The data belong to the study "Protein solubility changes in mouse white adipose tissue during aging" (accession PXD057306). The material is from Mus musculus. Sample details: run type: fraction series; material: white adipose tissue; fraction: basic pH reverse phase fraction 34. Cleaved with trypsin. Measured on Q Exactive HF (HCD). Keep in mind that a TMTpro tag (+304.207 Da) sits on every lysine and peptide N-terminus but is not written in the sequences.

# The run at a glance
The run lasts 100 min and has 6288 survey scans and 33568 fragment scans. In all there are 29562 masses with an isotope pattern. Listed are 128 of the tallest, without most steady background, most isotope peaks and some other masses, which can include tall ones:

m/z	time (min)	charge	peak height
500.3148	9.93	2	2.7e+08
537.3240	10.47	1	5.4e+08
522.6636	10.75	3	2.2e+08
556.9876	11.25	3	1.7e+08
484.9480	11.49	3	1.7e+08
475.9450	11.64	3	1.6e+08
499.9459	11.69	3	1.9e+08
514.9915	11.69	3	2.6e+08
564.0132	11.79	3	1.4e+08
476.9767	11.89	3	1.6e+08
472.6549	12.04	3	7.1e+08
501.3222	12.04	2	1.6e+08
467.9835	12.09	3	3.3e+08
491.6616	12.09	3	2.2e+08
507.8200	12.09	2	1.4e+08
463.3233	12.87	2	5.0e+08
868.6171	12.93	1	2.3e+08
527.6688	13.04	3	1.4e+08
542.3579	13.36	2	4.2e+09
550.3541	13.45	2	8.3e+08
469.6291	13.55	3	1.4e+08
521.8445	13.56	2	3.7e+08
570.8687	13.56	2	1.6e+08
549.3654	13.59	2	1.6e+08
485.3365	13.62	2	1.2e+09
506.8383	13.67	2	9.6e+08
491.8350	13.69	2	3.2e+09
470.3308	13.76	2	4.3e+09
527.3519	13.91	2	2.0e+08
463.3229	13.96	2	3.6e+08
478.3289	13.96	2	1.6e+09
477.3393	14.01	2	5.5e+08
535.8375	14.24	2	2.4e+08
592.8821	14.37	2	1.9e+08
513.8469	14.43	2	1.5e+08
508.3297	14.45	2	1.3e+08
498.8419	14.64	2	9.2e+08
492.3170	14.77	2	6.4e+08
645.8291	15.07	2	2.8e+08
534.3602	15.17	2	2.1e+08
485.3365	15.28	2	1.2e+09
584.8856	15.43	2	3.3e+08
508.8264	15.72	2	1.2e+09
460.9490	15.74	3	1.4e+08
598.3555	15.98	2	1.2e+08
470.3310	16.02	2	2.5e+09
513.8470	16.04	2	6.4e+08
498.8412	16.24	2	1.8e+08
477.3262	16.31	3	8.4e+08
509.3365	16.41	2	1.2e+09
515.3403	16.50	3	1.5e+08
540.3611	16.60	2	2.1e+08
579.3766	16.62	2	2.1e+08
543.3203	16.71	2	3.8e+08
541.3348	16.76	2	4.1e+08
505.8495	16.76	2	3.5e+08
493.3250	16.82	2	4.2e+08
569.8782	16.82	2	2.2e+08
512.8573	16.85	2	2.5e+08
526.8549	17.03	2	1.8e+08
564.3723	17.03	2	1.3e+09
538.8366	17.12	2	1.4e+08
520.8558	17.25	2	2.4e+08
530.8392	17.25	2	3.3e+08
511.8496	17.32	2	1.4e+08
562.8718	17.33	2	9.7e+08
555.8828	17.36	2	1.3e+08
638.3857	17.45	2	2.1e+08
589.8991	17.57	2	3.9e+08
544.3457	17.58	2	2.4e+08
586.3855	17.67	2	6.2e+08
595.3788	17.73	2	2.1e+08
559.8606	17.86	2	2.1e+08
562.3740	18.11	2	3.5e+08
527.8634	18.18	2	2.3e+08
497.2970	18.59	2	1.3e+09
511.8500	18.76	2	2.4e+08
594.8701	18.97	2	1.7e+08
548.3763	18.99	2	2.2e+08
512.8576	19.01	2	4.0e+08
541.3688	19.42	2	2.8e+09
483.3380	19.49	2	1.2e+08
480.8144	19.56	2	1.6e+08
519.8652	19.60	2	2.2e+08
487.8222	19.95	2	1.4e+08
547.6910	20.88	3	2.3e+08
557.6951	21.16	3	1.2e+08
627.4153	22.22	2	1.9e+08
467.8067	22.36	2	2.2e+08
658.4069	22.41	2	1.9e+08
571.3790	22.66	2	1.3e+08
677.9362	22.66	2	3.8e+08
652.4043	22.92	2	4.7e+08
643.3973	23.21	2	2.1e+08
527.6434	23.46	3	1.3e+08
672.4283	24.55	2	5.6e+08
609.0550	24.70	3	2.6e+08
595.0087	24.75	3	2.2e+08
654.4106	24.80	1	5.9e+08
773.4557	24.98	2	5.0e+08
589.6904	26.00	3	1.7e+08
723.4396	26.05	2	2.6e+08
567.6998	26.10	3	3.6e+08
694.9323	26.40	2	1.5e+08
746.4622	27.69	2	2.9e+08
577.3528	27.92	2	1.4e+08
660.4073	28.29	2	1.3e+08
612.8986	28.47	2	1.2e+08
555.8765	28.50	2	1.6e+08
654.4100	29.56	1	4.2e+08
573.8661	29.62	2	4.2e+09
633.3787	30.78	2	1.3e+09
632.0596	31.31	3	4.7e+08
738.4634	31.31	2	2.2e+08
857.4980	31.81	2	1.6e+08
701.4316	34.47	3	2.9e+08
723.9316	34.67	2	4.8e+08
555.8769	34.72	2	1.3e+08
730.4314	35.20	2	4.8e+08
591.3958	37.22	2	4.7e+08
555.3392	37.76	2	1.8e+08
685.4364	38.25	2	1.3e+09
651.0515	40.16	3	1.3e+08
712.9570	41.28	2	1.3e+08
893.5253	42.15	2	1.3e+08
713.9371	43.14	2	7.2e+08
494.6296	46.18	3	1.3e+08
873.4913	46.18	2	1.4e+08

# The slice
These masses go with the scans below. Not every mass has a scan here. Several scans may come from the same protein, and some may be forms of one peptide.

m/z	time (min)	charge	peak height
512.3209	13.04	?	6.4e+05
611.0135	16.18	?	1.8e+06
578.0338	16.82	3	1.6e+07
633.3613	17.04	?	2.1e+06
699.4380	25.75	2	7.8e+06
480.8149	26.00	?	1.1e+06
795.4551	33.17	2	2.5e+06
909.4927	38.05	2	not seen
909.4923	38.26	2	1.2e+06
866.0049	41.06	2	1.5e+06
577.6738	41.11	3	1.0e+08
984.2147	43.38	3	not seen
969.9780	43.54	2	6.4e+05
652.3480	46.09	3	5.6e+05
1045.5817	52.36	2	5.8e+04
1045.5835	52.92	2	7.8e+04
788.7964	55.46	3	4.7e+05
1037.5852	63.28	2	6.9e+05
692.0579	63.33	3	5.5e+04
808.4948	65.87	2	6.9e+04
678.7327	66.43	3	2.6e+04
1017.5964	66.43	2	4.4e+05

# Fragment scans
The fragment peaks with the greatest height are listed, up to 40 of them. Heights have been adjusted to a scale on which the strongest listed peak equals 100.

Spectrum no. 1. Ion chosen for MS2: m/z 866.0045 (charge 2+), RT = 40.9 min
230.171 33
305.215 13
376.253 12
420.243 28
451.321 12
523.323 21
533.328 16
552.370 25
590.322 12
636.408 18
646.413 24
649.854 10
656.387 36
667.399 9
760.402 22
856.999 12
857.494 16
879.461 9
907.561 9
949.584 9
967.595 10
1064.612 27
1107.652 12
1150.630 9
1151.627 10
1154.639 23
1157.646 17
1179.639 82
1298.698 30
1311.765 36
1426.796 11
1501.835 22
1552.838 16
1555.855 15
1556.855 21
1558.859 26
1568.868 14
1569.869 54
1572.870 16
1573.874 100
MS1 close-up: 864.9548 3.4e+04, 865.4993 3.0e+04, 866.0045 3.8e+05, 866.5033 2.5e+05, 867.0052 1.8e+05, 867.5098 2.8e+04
Likeliest peptide: DLLFRDDTK [0.99]
Protein: Serotransferrin (Tf, Q921I1)
Ion assignments: 451.321 = y_1+, 552.370 = y_2+, 667.399 = y_3+, 1311.765 = y_8+, 656.387 = y_8++, 420.243 = b_1+, 533.328 = b_2+, 646.413 = b_3+, 949.584 = b_5+, 1064.612 = b_6+, 1179.639 = b_7+, 590.322 = b_7++, 856.999 = precursor-H2O++, 857.494 = precursor-NH3++, 305.215 = tag ion

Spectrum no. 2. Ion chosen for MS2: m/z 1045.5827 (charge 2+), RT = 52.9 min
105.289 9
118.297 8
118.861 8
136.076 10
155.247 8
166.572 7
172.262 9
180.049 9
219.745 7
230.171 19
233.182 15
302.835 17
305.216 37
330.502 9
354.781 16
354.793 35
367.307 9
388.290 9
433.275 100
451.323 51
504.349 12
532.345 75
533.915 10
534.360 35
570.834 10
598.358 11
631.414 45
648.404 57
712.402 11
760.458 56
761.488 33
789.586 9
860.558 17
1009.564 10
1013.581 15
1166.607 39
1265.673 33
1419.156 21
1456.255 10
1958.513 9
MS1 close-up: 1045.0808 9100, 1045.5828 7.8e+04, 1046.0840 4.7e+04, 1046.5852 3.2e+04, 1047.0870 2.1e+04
Likeliest peptide: QVVEGGYEVLNM[Oxidation]K [0.99]
Protein: L-lactate dehydrogenase C chain (Ldhc, P00342)
Ion assignments: 451.323 = y_1+, 598.358 = y_2+, 712.402 = y_3+, 433.275 = b_1+, 532.345 = b_2+, 631.414 = b_3+, 760.458 = b_4+, 1166.607 = b_8+, 1265.673 = b_9+, 534.360 = y_2-CH4SO+, 648.404 = y_3-CH4SO+, 761.488 = y_4-CH4SO+, 860.558 = y_5-CH4SO+, 504.349 = a_2+, 1013.581 = precursor-CH4SO++, 136.076 = imm(Y), 305.216 = tag ion

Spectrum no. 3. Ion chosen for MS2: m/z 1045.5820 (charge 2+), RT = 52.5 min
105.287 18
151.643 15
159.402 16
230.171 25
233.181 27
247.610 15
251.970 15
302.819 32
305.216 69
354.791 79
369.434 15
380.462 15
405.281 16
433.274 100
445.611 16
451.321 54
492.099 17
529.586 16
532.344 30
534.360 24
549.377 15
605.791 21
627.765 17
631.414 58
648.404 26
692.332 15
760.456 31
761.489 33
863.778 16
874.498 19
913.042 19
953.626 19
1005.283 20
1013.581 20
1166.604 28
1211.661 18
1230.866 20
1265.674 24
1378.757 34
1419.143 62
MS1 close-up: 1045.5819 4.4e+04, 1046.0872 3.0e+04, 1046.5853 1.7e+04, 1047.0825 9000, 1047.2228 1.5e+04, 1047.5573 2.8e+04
Same precursor as scan 2 and at about the same time. Recurring here: that scan's b_1+, b_2+, b_3+, b_4+, b_8+, b_9+ and y_1+.
Likeliest peptide: QVVEGGYEVLNM[Oxidation]K [0.99]
Protein: L-lactate dehydrogenase C chain (Ldhc, P00342)
Ion assignments: 451.321 = y_1+, 433.274 = b_1+, 532.344 = b_2+, 631.414 = b_3+, 760.456 = b_4+, 874.498 = b_6+, 1166.604 = b_8+, 1265.674 = b_9+, 1378.757 = b_10+, 534.360 = y_2-CH4SO+, 648.404 = y_3-CH4SO+, 761.489 = y_4-CH4SO+, 405.281 = a_1+, 1013.581 = precursor-CH4SO++, 305.216 = tag ion

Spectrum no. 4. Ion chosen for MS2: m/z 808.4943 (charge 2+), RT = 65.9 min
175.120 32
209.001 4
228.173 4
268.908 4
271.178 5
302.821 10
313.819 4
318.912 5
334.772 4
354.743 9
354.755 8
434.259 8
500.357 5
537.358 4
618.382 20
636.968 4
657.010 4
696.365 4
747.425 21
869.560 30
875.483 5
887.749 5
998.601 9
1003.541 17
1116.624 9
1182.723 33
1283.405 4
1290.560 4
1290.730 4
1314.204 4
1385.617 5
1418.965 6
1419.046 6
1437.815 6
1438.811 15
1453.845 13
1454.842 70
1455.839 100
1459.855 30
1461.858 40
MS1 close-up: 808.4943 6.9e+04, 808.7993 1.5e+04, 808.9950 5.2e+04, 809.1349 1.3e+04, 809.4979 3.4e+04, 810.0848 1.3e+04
Likeliest peptide: EALEQQILVLR [0.99]
Protein: Rootletin (Crocc, Q8CJ40)
Ion assignments: 175.120 = y_1+, 500.357 = y_4+, 869.560 = y_7+, 998.601 = y_8+, 1182.723 = y_10+, 434.259 = b_1+, 618.382 = b_3+, 747.425 = b_4+, 875.483 = b_5+, 1003.541 = b_6+, 1116.624 = b_7+, 271.178 = y_2-NH3+

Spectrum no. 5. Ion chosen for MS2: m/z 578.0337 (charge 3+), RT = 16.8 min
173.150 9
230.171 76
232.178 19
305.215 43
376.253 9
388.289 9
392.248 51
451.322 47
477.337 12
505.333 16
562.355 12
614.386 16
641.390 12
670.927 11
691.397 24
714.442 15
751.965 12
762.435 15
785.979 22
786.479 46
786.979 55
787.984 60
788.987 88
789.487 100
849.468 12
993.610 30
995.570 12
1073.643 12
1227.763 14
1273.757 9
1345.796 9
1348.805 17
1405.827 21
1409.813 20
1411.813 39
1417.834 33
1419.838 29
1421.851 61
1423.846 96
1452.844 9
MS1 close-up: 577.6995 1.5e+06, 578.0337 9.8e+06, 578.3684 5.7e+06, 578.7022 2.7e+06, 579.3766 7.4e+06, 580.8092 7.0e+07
Likeliest peptide: SIGEASKK [0.99]
Protein: Talin-2 (Tln2, Q71LX4)
Ion assignments: 451.322 = y_1+, 1227.763 = y_6+, 614.386 = y_6++, 670.927 = y_7++, 392.248 = b_1+, 505.333 = b_2+, 562.355 = b_3+, 691.397 = b_4+, 762.435 = b_5+, 849.468 = b_6+, 641.390 = b_7++, 477.337 = a_2+, 305.215 = tag ion

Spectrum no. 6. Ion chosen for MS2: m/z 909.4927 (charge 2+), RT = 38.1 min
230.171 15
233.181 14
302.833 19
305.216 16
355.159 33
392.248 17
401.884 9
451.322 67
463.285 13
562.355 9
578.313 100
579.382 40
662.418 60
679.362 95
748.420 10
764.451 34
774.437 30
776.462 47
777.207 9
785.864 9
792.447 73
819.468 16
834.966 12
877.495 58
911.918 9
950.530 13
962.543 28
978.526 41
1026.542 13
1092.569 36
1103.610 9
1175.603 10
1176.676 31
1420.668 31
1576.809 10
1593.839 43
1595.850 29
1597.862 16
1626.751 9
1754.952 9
Likeliest peptide: SADTLWNM[Oxidation]QK [0.99]
Protein: L-lactate dehydrogenase C chain (Ldhc, P00342)
Ion assignments: 451.322 = y_1+, 579.382 = y_2+, 1026.542 = y_5+, 392.248 = b_1+, 463.285 = b_2+, 578.313 = b_3+, 679.362 = b_4+, 792.447 = b_5+, 978.526 = b_6+, 1092.569 = b_7+, 562.355 = y_2-NH3+, 662.418 = y_3-CH4SO+, 776.462 = y_4-CH4SO+, 962.543 = y_5-CH4SO+, 1176.676 = y_7-CH4SO+, 774.437 = b_5-H2O+, 1175.603 = b_8-CH4SO+, 764.451 = a_5+, 950.530 = a_6+, 877.495 = precursor-CH4SO++, 305.216 = tag ion

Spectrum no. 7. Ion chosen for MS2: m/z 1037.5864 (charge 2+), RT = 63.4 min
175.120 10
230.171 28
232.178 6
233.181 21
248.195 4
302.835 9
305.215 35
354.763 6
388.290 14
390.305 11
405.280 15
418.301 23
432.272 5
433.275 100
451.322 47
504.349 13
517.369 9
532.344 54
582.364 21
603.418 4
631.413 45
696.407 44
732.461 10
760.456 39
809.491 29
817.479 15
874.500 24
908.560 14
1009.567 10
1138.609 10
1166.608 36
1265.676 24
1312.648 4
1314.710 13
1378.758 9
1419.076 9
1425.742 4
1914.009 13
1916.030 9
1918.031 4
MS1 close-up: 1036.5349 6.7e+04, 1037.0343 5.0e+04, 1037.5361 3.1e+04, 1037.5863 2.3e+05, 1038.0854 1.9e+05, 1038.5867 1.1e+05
Relative to scan 3, the neutral mass is about 15.99 Da lighter. Recurring here: that scan's b_2+, b_3+, b_4+, b_6+, b_8+, b_9+, b_10+ and y_1+.
Likeliest peptide: QVVEGGYEVLNMK [0.99]
Protein: L-lactate dehydrogenase C chain (Ldhc, P00342)
Ion assignments: 451.322 = y_1+, 582.364 = y_2+, 696.407 = y_3+, 809.491 = y_4+, 908.560 = y_5+, 1314.710 = y_9+, 433.275 = b_1+, 532.344 = b_2+, 631.413 = b_3+, 760.456 = b_4+, 817.479 = b_5+, 874.500 = b_6+, 1166.608 = b_8+, 1265.676 = b_9+, 1378.758 = b_10+, 1425.742 = y_10-H2O+, 405.280 = a_1+, 504.349 = a_2+, 603.418 = a_3+, 732.461 = a_4+, 1138.609 = a_8+, 305.215 = tag ion

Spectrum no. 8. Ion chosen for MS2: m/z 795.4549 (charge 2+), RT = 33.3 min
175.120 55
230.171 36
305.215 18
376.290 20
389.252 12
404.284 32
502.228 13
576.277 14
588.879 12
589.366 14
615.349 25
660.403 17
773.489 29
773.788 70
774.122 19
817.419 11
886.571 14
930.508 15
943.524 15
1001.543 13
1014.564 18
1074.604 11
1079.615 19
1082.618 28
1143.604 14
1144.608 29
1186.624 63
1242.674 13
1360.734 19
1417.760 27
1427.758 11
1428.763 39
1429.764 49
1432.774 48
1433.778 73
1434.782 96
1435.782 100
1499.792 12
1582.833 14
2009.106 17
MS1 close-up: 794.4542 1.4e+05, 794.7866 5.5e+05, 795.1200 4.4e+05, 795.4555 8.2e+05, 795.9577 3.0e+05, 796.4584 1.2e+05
Likeliest peptide: VGQALLQGNTER [0.99]
Protein: Isoform 2 of Tyrosine-protein phosphatase non-receptor type 11 (Ptpn11, P35235-1)
Ion assignments: 175.120 = y_1+, 576.277 = y_5+, 817.419 = y_7+, 930.508 = y_8+, 1001.543 = y_9+, 1186.624 = y_11+, 404.284 = b_1+, 589.366 = b_3+, 660.403 = b_4+, 773.489 = b_5+, 886.571 = b_6+, 502.228 = y_4-NH3+, 376.290 = a_1+, 305.215 = tag ion

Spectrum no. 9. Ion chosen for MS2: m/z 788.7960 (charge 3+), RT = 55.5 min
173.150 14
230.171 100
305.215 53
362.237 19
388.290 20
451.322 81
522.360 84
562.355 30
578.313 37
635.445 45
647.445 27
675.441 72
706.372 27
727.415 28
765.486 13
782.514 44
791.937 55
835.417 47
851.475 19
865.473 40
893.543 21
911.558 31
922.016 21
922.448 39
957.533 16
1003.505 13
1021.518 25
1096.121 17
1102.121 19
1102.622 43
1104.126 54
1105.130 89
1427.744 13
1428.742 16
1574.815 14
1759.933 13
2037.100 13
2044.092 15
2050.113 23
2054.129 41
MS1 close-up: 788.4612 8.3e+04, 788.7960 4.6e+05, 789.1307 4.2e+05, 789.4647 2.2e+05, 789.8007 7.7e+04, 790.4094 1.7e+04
Likeliest peptide: GSEQESVKEFLAK [0.99]
Protein: cAMP-dependent protein kinase catalytic subunit alpha (Prkaca, P05132)
Ion assignments: 451.322 = y_1+, 522.360 = y_2+, 635.445 = y_3+, 782.514 = y_4+, 911.558 = y_5+, 765.486 = y_8++, 362.237 = b_1+, 578.313 = b_3+, 706.372 = b_4+, 835.417 = b_5+, 922.448 = b_6+, 1021.518 = b_7+, 727.415 = b_8++, 791.937 = b_9++, 865.473 = b_10++, 922.016 = b_11++, 957.533 = b_12++, 893.543 = y_5-H2O+, 1003.505 = b_7-H2O+, 562.355 = int(KE), 305.215 = tag ion

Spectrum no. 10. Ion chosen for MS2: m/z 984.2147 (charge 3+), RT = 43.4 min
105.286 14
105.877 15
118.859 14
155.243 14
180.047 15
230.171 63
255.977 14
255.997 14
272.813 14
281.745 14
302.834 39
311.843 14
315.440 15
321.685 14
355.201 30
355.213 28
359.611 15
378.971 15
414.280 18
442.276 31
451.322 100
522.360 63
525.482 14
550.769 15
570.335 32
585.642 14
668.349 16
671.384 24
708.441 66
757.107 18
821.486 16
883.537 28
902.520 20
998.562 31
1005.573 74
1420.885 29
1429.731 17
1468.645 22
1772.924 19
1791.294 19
Likeliest peptide: HQTVLDNTEGKNPAEWAK [0.99]
Protein: Serotransferrin (Tf, Q921I1)
Ion assignments: 451.322 = y_1+, 522.360 = y_2+, 708.441 = y_3+, 1005.573 = y_6+, 442.276 = b_1+, 570.335 = b_2+, 671.384 = b_3+, 883.537 = b_5+, 998.562 = b_6+, 414.280 = a_1+

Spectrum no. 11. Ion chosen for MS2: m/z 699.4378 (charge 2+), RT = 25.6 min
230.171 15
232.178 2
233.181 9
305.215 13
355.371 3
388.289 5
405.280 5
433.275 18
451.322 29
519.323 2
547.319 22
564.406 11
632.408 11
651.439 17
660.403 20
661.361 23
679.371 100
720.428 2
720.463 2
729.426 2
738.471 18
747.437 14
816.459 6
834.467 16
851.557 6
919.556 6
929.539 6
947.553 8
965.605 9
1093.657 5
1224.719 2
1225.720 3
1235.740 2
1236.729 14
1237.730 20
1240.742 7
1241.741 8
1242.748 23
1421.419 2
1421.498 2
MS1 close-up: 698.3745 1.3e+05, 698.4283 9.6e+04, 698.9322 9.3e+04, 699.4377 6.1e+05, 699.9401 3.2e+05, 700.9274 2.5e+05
Likeliest peptide: QNLSSIK [0.99]
Protein: Carboxypeptidase B (Cpb1, B2RS76)
Ion assignments: 451.322 = y_1+, 564.406 = y_2+, 651.439 = y_3+, 738.471 = y_4+, 851.557 = y_5+, 965.605 = y_6+, 433.275 = b_1+, 547.319 = b_2+, 660.403 = b_3+, 747.437 = b_4+, 834.467 = b_5+, 947.553 = b_6+, 720.463 = y_4-H2O+, 729.426 = b_4-H2O+, 816.459 = b_5-H2O+, 929.539 = b_6-H2O+, 405.280 = a_1+, 519.323 = a_2+, 632.408 = a_3+, 919.556 = a_6+, 305.215 = tag ion

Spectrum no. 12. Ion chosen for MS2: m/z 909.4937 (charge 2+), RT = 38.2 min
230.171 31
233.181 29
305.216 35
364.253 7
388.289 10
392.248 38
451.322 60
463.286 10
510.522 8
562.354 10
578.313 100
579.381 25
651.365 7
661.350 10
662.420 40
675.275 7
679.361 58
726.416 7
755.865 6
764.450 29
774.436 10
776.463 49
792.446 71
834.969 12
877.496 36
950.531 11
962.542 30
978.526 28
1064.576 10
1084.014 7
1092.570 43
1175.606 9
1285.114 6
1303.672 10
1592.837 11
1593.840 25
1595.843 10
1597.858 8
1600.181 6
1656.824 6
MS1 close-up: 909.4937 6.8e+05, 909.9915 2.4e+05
The same precursor as scan 6 and at about the same time. Recurring here: scan 6's b_2+, b_3+, b_4+, b_5+, b_6+, b_7+, y_1+ and y_2+.
Likeliest peptide: SADTLWNM[Oxidation]QK [0.99]
Protein: L-lactate dehydrogenase C chain (Ldhc, P00342)
Ion assignments: 451.322 = y_1+, 579.381 = y_2+, 726.416 = y_3+, 392.248 = b_1+, 463.286 = b_2+, 578.313 = b_3+, 679.361 = b_4+, 792.446 = b_5+, 978.526 = b_6+, 1092.570 = b_7+, 562.354 = y_2-NH3+, 662.420 = y_3-CH4SO+, 776.463 = y_4-CH4SO+, 962.542 = y_5-CH4SO+, 661.350 = b_4-H2O+, 774.436 = b_5-H2O+, 1175.606 = b_8-CH4SO+, 1303.672 = b_9-CH4SO+, 364.253 = a_1+, 651.365 = a_4+, 764.450 = a_5+, 950.531 = a_6+, 1064.576 = a_7+, 877.496 = precursor-CH4SO++, 305.216 = tag ion

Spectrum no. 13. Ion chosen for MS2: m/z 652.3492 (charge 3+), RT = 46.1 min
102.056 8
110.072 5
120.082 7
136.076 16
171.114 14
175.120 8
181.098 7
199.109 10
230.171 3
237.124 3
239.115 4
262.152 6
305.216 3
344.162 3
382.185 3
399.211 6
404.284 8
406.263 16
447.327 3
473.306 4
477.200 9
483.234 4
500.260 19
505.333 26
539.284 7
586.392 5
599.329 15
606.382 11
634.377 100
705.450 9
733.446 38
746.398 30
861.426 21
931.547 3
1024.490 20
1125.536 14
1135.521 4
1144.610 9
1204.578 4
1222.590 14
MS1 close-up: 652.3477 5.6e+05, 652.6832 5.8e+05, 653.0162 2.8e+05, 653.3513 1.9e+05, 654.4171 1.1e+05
Likeliest peptide: TVEVPTYDFVTHSR [0.99]
Protein: Uridine-cytidine kinase 1 (Uck1, P52623)
Ion assignments: 175.120 = y_1+, 262.152 = y_2+, 399.211 = y_3+, 500.260 = y_4+, 599.329 = y_5+, 746.398 = y_6+, 861.426 = y_7+, 1024.490 = y_8+, 1125.536 = y_9+, 1222.590 = y_10+, 406.263 = b_1+, 505.333 = b_2+, 634.377 = b_3+, 733.446 = b_4+, 931.547 = b_6+, 382.185 = y_3-NH3+, 483.234 = y_4-NH3+, 1204.578 = y_10-H2O+, 606.382 = a_3+, 705.450 = a_4+, 171.114 = int(PT-CO), 181.098 = int(PT-H2O), 199.109 = int(PT), 239.115 = int(TH), 477.200 = int(PTYD), 102.056 = imm(E), 110.072 = imm(H), 120.082 = imm(F), 136.076 = imm(Y), 305.216 = tag ion

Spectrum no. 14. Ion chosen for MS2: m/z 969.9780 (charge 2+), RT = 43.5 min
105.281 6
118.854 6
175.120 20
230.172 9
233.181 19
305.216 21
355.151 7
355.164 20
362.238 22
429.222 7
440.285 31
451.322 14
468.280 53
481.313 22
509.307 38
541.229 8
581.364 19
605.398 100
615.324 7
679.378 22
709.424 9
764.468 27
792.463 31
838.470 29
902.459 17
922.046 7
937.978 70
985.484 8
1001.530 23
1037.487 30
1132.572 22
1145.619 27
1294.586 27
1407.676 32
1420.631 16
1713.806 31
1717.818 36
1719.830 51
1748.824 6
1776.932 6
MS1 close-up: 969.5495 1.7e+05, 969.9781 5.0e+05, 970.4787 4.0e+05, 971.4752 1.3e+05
Likeliest peptide: YLGAEYMQSVGNM[Oxidation]R [0.90] or YLGAEYM[Oxidation]QSVGNMR [0.10]
Protein: Serotransferrin (Tf, Q921I1)
Ion assignments, taking the likeliest candidate: 175.120 = y_1+, 468.280 = b_1+, 581.364 = b_2+, 709.424 = b_4+, 838.470 = b_5+, 1001.530 = b_6+, 1132.572 = b_7+, 429.222 = y_4-CH4SO+, 615.324 = y_6-CH4SO+, 1037.487 = y_9-CH4SO+, 1294.586 = y_12-CH4SO+, 1407.676 = y_13-CH4SO+, 440.285 = a_1+, 937.978 = precursor-CH4SO++, 305.216 = tag ion

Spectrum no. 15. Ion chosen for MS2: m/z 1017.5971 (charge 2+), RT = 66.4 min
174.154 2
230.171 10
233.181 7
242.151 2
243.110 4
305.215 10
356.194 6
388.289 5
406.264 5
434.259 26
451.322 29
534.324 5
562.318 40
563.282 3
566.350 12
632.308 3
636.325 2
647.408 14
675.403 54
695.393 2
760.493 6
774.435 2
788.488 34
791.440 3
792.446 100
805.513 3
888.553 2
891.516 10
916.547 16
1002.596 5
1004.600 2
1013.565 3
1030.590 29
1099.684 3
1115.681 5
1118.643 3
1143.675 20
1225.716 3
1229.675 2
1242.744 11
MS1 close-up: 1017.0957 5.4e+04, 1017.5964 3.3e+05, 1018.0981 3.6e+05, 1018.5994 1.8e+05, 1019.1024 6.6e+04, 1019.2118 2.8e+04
Likeliest peptide: EQLIQNLVPEDK [0.99]
Protein: L-lactate dehydrogenase C chain (Ldhc, P00342)
Ion assignments: 451.322 = y_1+, 566.350 = y_2+, 695.393 = y_3+, 792.446 = y_4+, 891.516 = y_5+, 1004.600 = y_6+, 1118.643 = y_7+, 434.259 = b_1+, 562.318 = b_2+, 675.403 = b_3+, 788.488 = b_4+, 916.547 = b_5+, 1030.590 = b_6+, 1143.675 = b_7+, 1242.744 = b_8+, 774.435 = y_4-H2O+, 1229.675 = y_8-NH3+, 1013.565 = b_6-NH3+, 1225.716 = b_8-NH3+, 406.264 = a_1+, 534.324 = a_2+, 647.408 = a_3+, 760.493 = a_4+, 888.553 = a_5+, 1002.596 = a_6+, 1115.681 = a_7+, 242.151 = int(QL), 243.110 = int(QN), 356.194 = int(IQN), 305.215 = tag ion

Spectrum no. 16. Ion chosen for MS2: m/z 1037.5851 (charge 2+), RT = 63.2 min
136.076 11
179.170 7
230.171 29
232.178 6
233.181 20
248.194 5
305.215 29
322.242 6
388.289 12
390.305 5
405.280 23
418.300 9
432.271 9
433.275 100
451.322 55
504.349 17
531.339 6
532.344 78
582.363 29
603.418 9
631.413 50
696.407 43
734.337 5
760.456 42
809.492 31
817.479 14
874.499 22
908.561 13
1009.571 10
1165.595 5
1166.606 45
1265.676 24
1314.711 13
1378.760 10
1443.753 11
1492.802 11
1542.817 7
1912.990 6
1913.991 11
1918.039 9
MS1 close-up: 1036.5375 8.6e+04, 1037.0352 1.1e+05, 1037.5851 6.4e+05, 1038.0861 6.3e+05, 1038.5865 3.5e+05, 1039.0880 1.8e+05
Same precursor as scan 7 and at about the same time. Recurring here: scan 7's b_9+, b_10+, y_1+, y_2+, y_3+, y_4+, y_5+ and y_9+.
Likeliest peptide: QVVEGGYEVLNMK [0.99]
Protein: L-lactate dehydrogenase C chain (Ldhc, P00342)
Ion assignments: 451.322 = y_1+, 582.363 = y_2+, 696.407 = y_3+, 809.492 = y_4+, 908.561 = y_5+, 1314.711 = y_9+, 1443.753 = y_10+, 1542.817 = y_11+, 433.275 = b_1+, 532.344 = b_2+, 631.413 = b_3+, 760.456 = b_4+, 817.479 = b_5+, 874.499 = b_6+, 1166.606 = b_8+, 1265.676 = b_9+, 1378.760 = b_10+, 1492.802 = b_11+, 405.280 = a_1+, 504.349 = a_2+, 603.418 = a_3+, 136.076 = imm(Y), 305.215 = tag ion

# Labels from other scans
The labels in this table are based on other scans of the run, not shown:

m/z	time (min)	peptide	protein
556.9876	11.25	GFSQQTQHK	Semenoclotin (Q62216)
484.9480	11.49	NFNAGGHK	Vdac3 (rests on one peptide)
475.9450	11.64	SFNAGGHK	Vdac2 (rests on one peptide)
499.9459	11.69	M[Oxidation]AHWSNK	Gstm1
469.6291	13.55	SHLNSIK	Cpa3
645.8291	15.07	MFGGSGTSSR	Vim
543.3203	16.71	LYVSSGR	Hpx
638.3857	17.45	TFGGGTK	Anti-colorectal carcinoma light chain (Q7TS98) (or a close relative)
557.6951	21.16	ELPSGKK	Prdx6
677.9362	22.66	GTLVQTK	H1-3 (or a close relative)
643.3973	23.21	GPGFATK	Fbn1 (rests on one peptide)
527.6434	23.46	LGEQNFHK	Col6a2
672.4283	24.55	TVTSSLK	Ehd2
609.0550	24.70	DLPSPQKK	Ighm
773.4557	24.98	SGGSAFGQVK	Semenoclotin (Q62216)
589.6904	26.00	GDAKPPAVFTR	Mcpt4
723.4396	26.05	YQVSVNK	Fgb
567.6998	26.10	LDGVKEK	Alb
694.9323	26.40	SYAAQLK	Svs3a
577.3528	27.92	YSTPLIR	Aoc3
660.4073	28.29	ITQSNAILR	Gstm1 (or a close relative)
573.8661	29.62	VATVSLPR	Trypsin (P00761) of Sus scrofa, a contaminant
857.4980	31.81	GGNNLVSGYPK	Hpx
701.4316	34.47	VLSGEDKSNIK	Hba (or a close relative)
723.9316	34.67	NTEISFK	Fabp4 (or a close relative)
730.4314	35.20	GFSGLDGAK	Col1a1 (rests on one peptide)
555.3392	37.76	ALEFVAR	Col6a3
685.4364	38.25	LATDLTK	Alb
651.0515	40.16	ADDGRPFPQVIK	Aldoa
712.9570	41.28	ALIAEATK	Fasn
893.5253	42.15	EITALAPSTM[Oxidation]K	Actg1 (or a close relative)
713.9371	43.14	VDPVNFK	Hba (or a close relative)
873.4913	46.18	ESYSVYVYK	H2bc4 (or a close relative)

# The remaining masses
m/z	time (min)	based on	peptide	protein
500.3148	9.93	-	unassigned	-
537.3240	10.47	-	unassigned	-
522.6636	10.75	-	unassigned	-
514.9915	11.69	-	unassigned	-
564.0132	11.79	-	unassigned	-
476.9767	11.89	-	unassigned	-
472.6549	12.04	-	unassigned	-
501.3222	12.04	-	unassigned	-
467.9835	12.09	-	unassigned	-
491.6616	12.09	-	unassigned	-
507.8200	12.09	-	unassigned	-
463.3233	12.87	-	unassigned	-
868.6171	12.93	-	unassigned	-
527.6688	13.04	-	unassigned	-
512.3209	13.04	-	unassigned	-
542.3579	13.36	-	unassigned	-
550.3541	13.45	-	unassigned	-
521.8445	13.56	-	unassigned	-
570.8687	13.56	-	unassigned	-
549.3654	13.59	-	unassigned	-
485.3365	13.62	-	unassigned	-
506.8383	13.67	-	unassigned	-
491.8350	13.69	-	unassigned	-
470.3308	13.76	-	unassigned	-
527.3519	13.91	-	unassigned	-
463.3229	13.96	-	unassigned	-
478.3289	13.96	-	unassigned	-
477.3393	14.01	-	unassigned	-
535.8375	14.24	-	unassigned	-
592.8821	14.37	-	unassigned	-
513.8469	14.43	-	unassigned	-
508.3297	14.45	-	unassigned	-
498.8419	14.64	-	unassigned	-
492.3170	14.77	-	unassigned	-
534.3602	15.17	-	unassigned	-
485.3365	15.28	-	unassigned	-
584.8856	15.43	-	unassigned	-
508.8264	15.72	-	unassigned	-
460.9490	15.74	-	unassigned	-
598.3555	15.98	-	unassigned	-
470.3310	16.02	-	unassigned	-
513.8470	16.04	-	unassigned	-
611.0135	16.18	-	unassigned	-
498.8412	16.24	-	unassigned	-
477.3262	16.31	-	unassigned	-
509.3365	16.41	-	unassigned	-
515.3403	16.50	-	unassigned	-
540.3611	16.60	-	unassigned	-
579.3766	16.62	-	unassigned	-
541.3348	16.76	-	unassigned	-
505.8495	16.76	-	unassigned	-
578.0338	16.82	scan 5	SIGEASKK	Tln2
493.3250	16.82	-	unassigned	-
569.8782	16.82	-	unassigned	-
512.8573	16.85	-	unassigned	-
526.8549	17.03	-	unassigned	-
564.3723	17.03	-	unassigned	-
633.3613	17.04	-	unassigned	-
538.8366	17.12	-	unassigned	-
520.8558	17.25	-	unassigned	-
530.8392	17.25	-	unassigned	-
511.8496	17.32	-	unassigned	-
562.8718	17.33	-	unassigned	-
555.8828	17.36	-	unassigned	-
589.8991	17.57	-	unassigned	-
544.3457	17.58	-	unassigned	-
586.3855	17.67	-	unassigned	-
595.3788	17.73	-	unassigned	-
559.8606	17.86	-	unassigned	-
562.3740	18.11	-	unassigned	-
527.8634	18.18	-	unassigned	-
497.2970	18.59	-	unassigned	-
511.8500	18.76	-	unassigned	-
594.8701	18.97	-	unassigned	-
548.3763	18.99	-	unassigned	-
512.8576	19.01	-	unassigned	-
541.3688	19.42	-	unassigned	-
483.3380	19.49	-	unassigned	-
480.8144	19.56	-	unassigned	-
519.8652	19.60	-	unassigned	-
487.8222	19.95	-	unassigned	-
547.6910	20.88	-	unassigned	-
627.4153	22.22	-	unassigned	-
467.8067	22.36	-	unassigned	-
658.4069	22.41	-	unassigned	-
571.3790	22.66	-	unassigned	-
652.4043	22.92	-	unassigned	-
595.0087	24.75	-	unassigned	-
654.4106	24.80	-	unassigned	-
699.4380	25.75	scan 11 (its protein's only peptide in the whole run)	QNLSSIK	Cpb1 (rests on one peptide)
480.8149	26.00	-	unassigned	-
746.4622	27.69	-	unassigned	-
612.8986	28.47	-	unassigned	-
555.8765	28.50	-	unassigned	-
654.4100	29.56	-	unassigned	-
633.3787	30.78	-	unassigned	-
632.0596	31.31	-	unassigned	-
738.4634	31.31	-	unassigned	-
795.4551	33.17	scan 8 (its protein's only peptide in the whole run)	VGQALLQGNTER	Ptpn11 (rests on one peptide)
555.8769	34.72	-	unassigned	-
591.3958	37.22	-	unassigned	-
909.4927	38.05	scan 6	SADTLWNM[Oxidation]QK	Ldhc
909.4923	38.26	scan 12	SADTLWNM[Oxidation]QK	Ldhc
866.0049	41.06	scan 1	DLLFRDDTK	Tf
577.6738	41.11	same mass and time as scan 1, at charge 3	DLLFRDDTK	Tf
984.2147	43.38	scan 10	HQTVLDNTEGKNPAEWAK	Tf
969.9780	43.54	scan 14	YLGAEYMQSVGNM[Oxidation]R (site uncertain)	Tf
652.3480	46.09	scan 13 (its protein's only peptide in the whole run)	TVEVPTYDFVTHSR	Uck1 (rests on one peptide)
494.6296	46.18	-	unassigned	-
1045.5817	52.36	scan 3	QVVEGGYEVLNM[Oxidation]K	Ldhc
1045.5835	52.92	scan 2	QVVEGGYEVLNM[Oxidation]K	Ldhc
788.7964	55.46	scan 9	GSEQESVKEFLAK	Prkaca
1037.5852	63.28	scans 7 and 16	QVVEGGYEVLNMK	Ldhc
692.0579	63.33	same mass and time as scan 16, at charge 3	QVVEGGYEVLNMK	Ldhc
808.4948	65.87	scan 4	EALEQQILVLR	Crocc
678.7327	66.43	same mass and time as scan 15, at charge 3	EQLIQNLVPEDK	Ldhc
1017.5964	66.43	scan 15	EQLIQNLVPEDK	Ldhc

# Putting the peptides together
- Scans 1, 10 and 14: 3 peptides of Serotransferrin (Tf, Q921I1). These scans cover residues 555-572, 646-654 and 668-681 of its 697 residues.
- Scans 2, 3, 6, 7, 12, 15 and 16: 3 peptides of L-lactate dehydrogenase C chain (Ldhc, P00342). These scans cover residues 6-17, 233-245 and 319-328 of its 332 residues.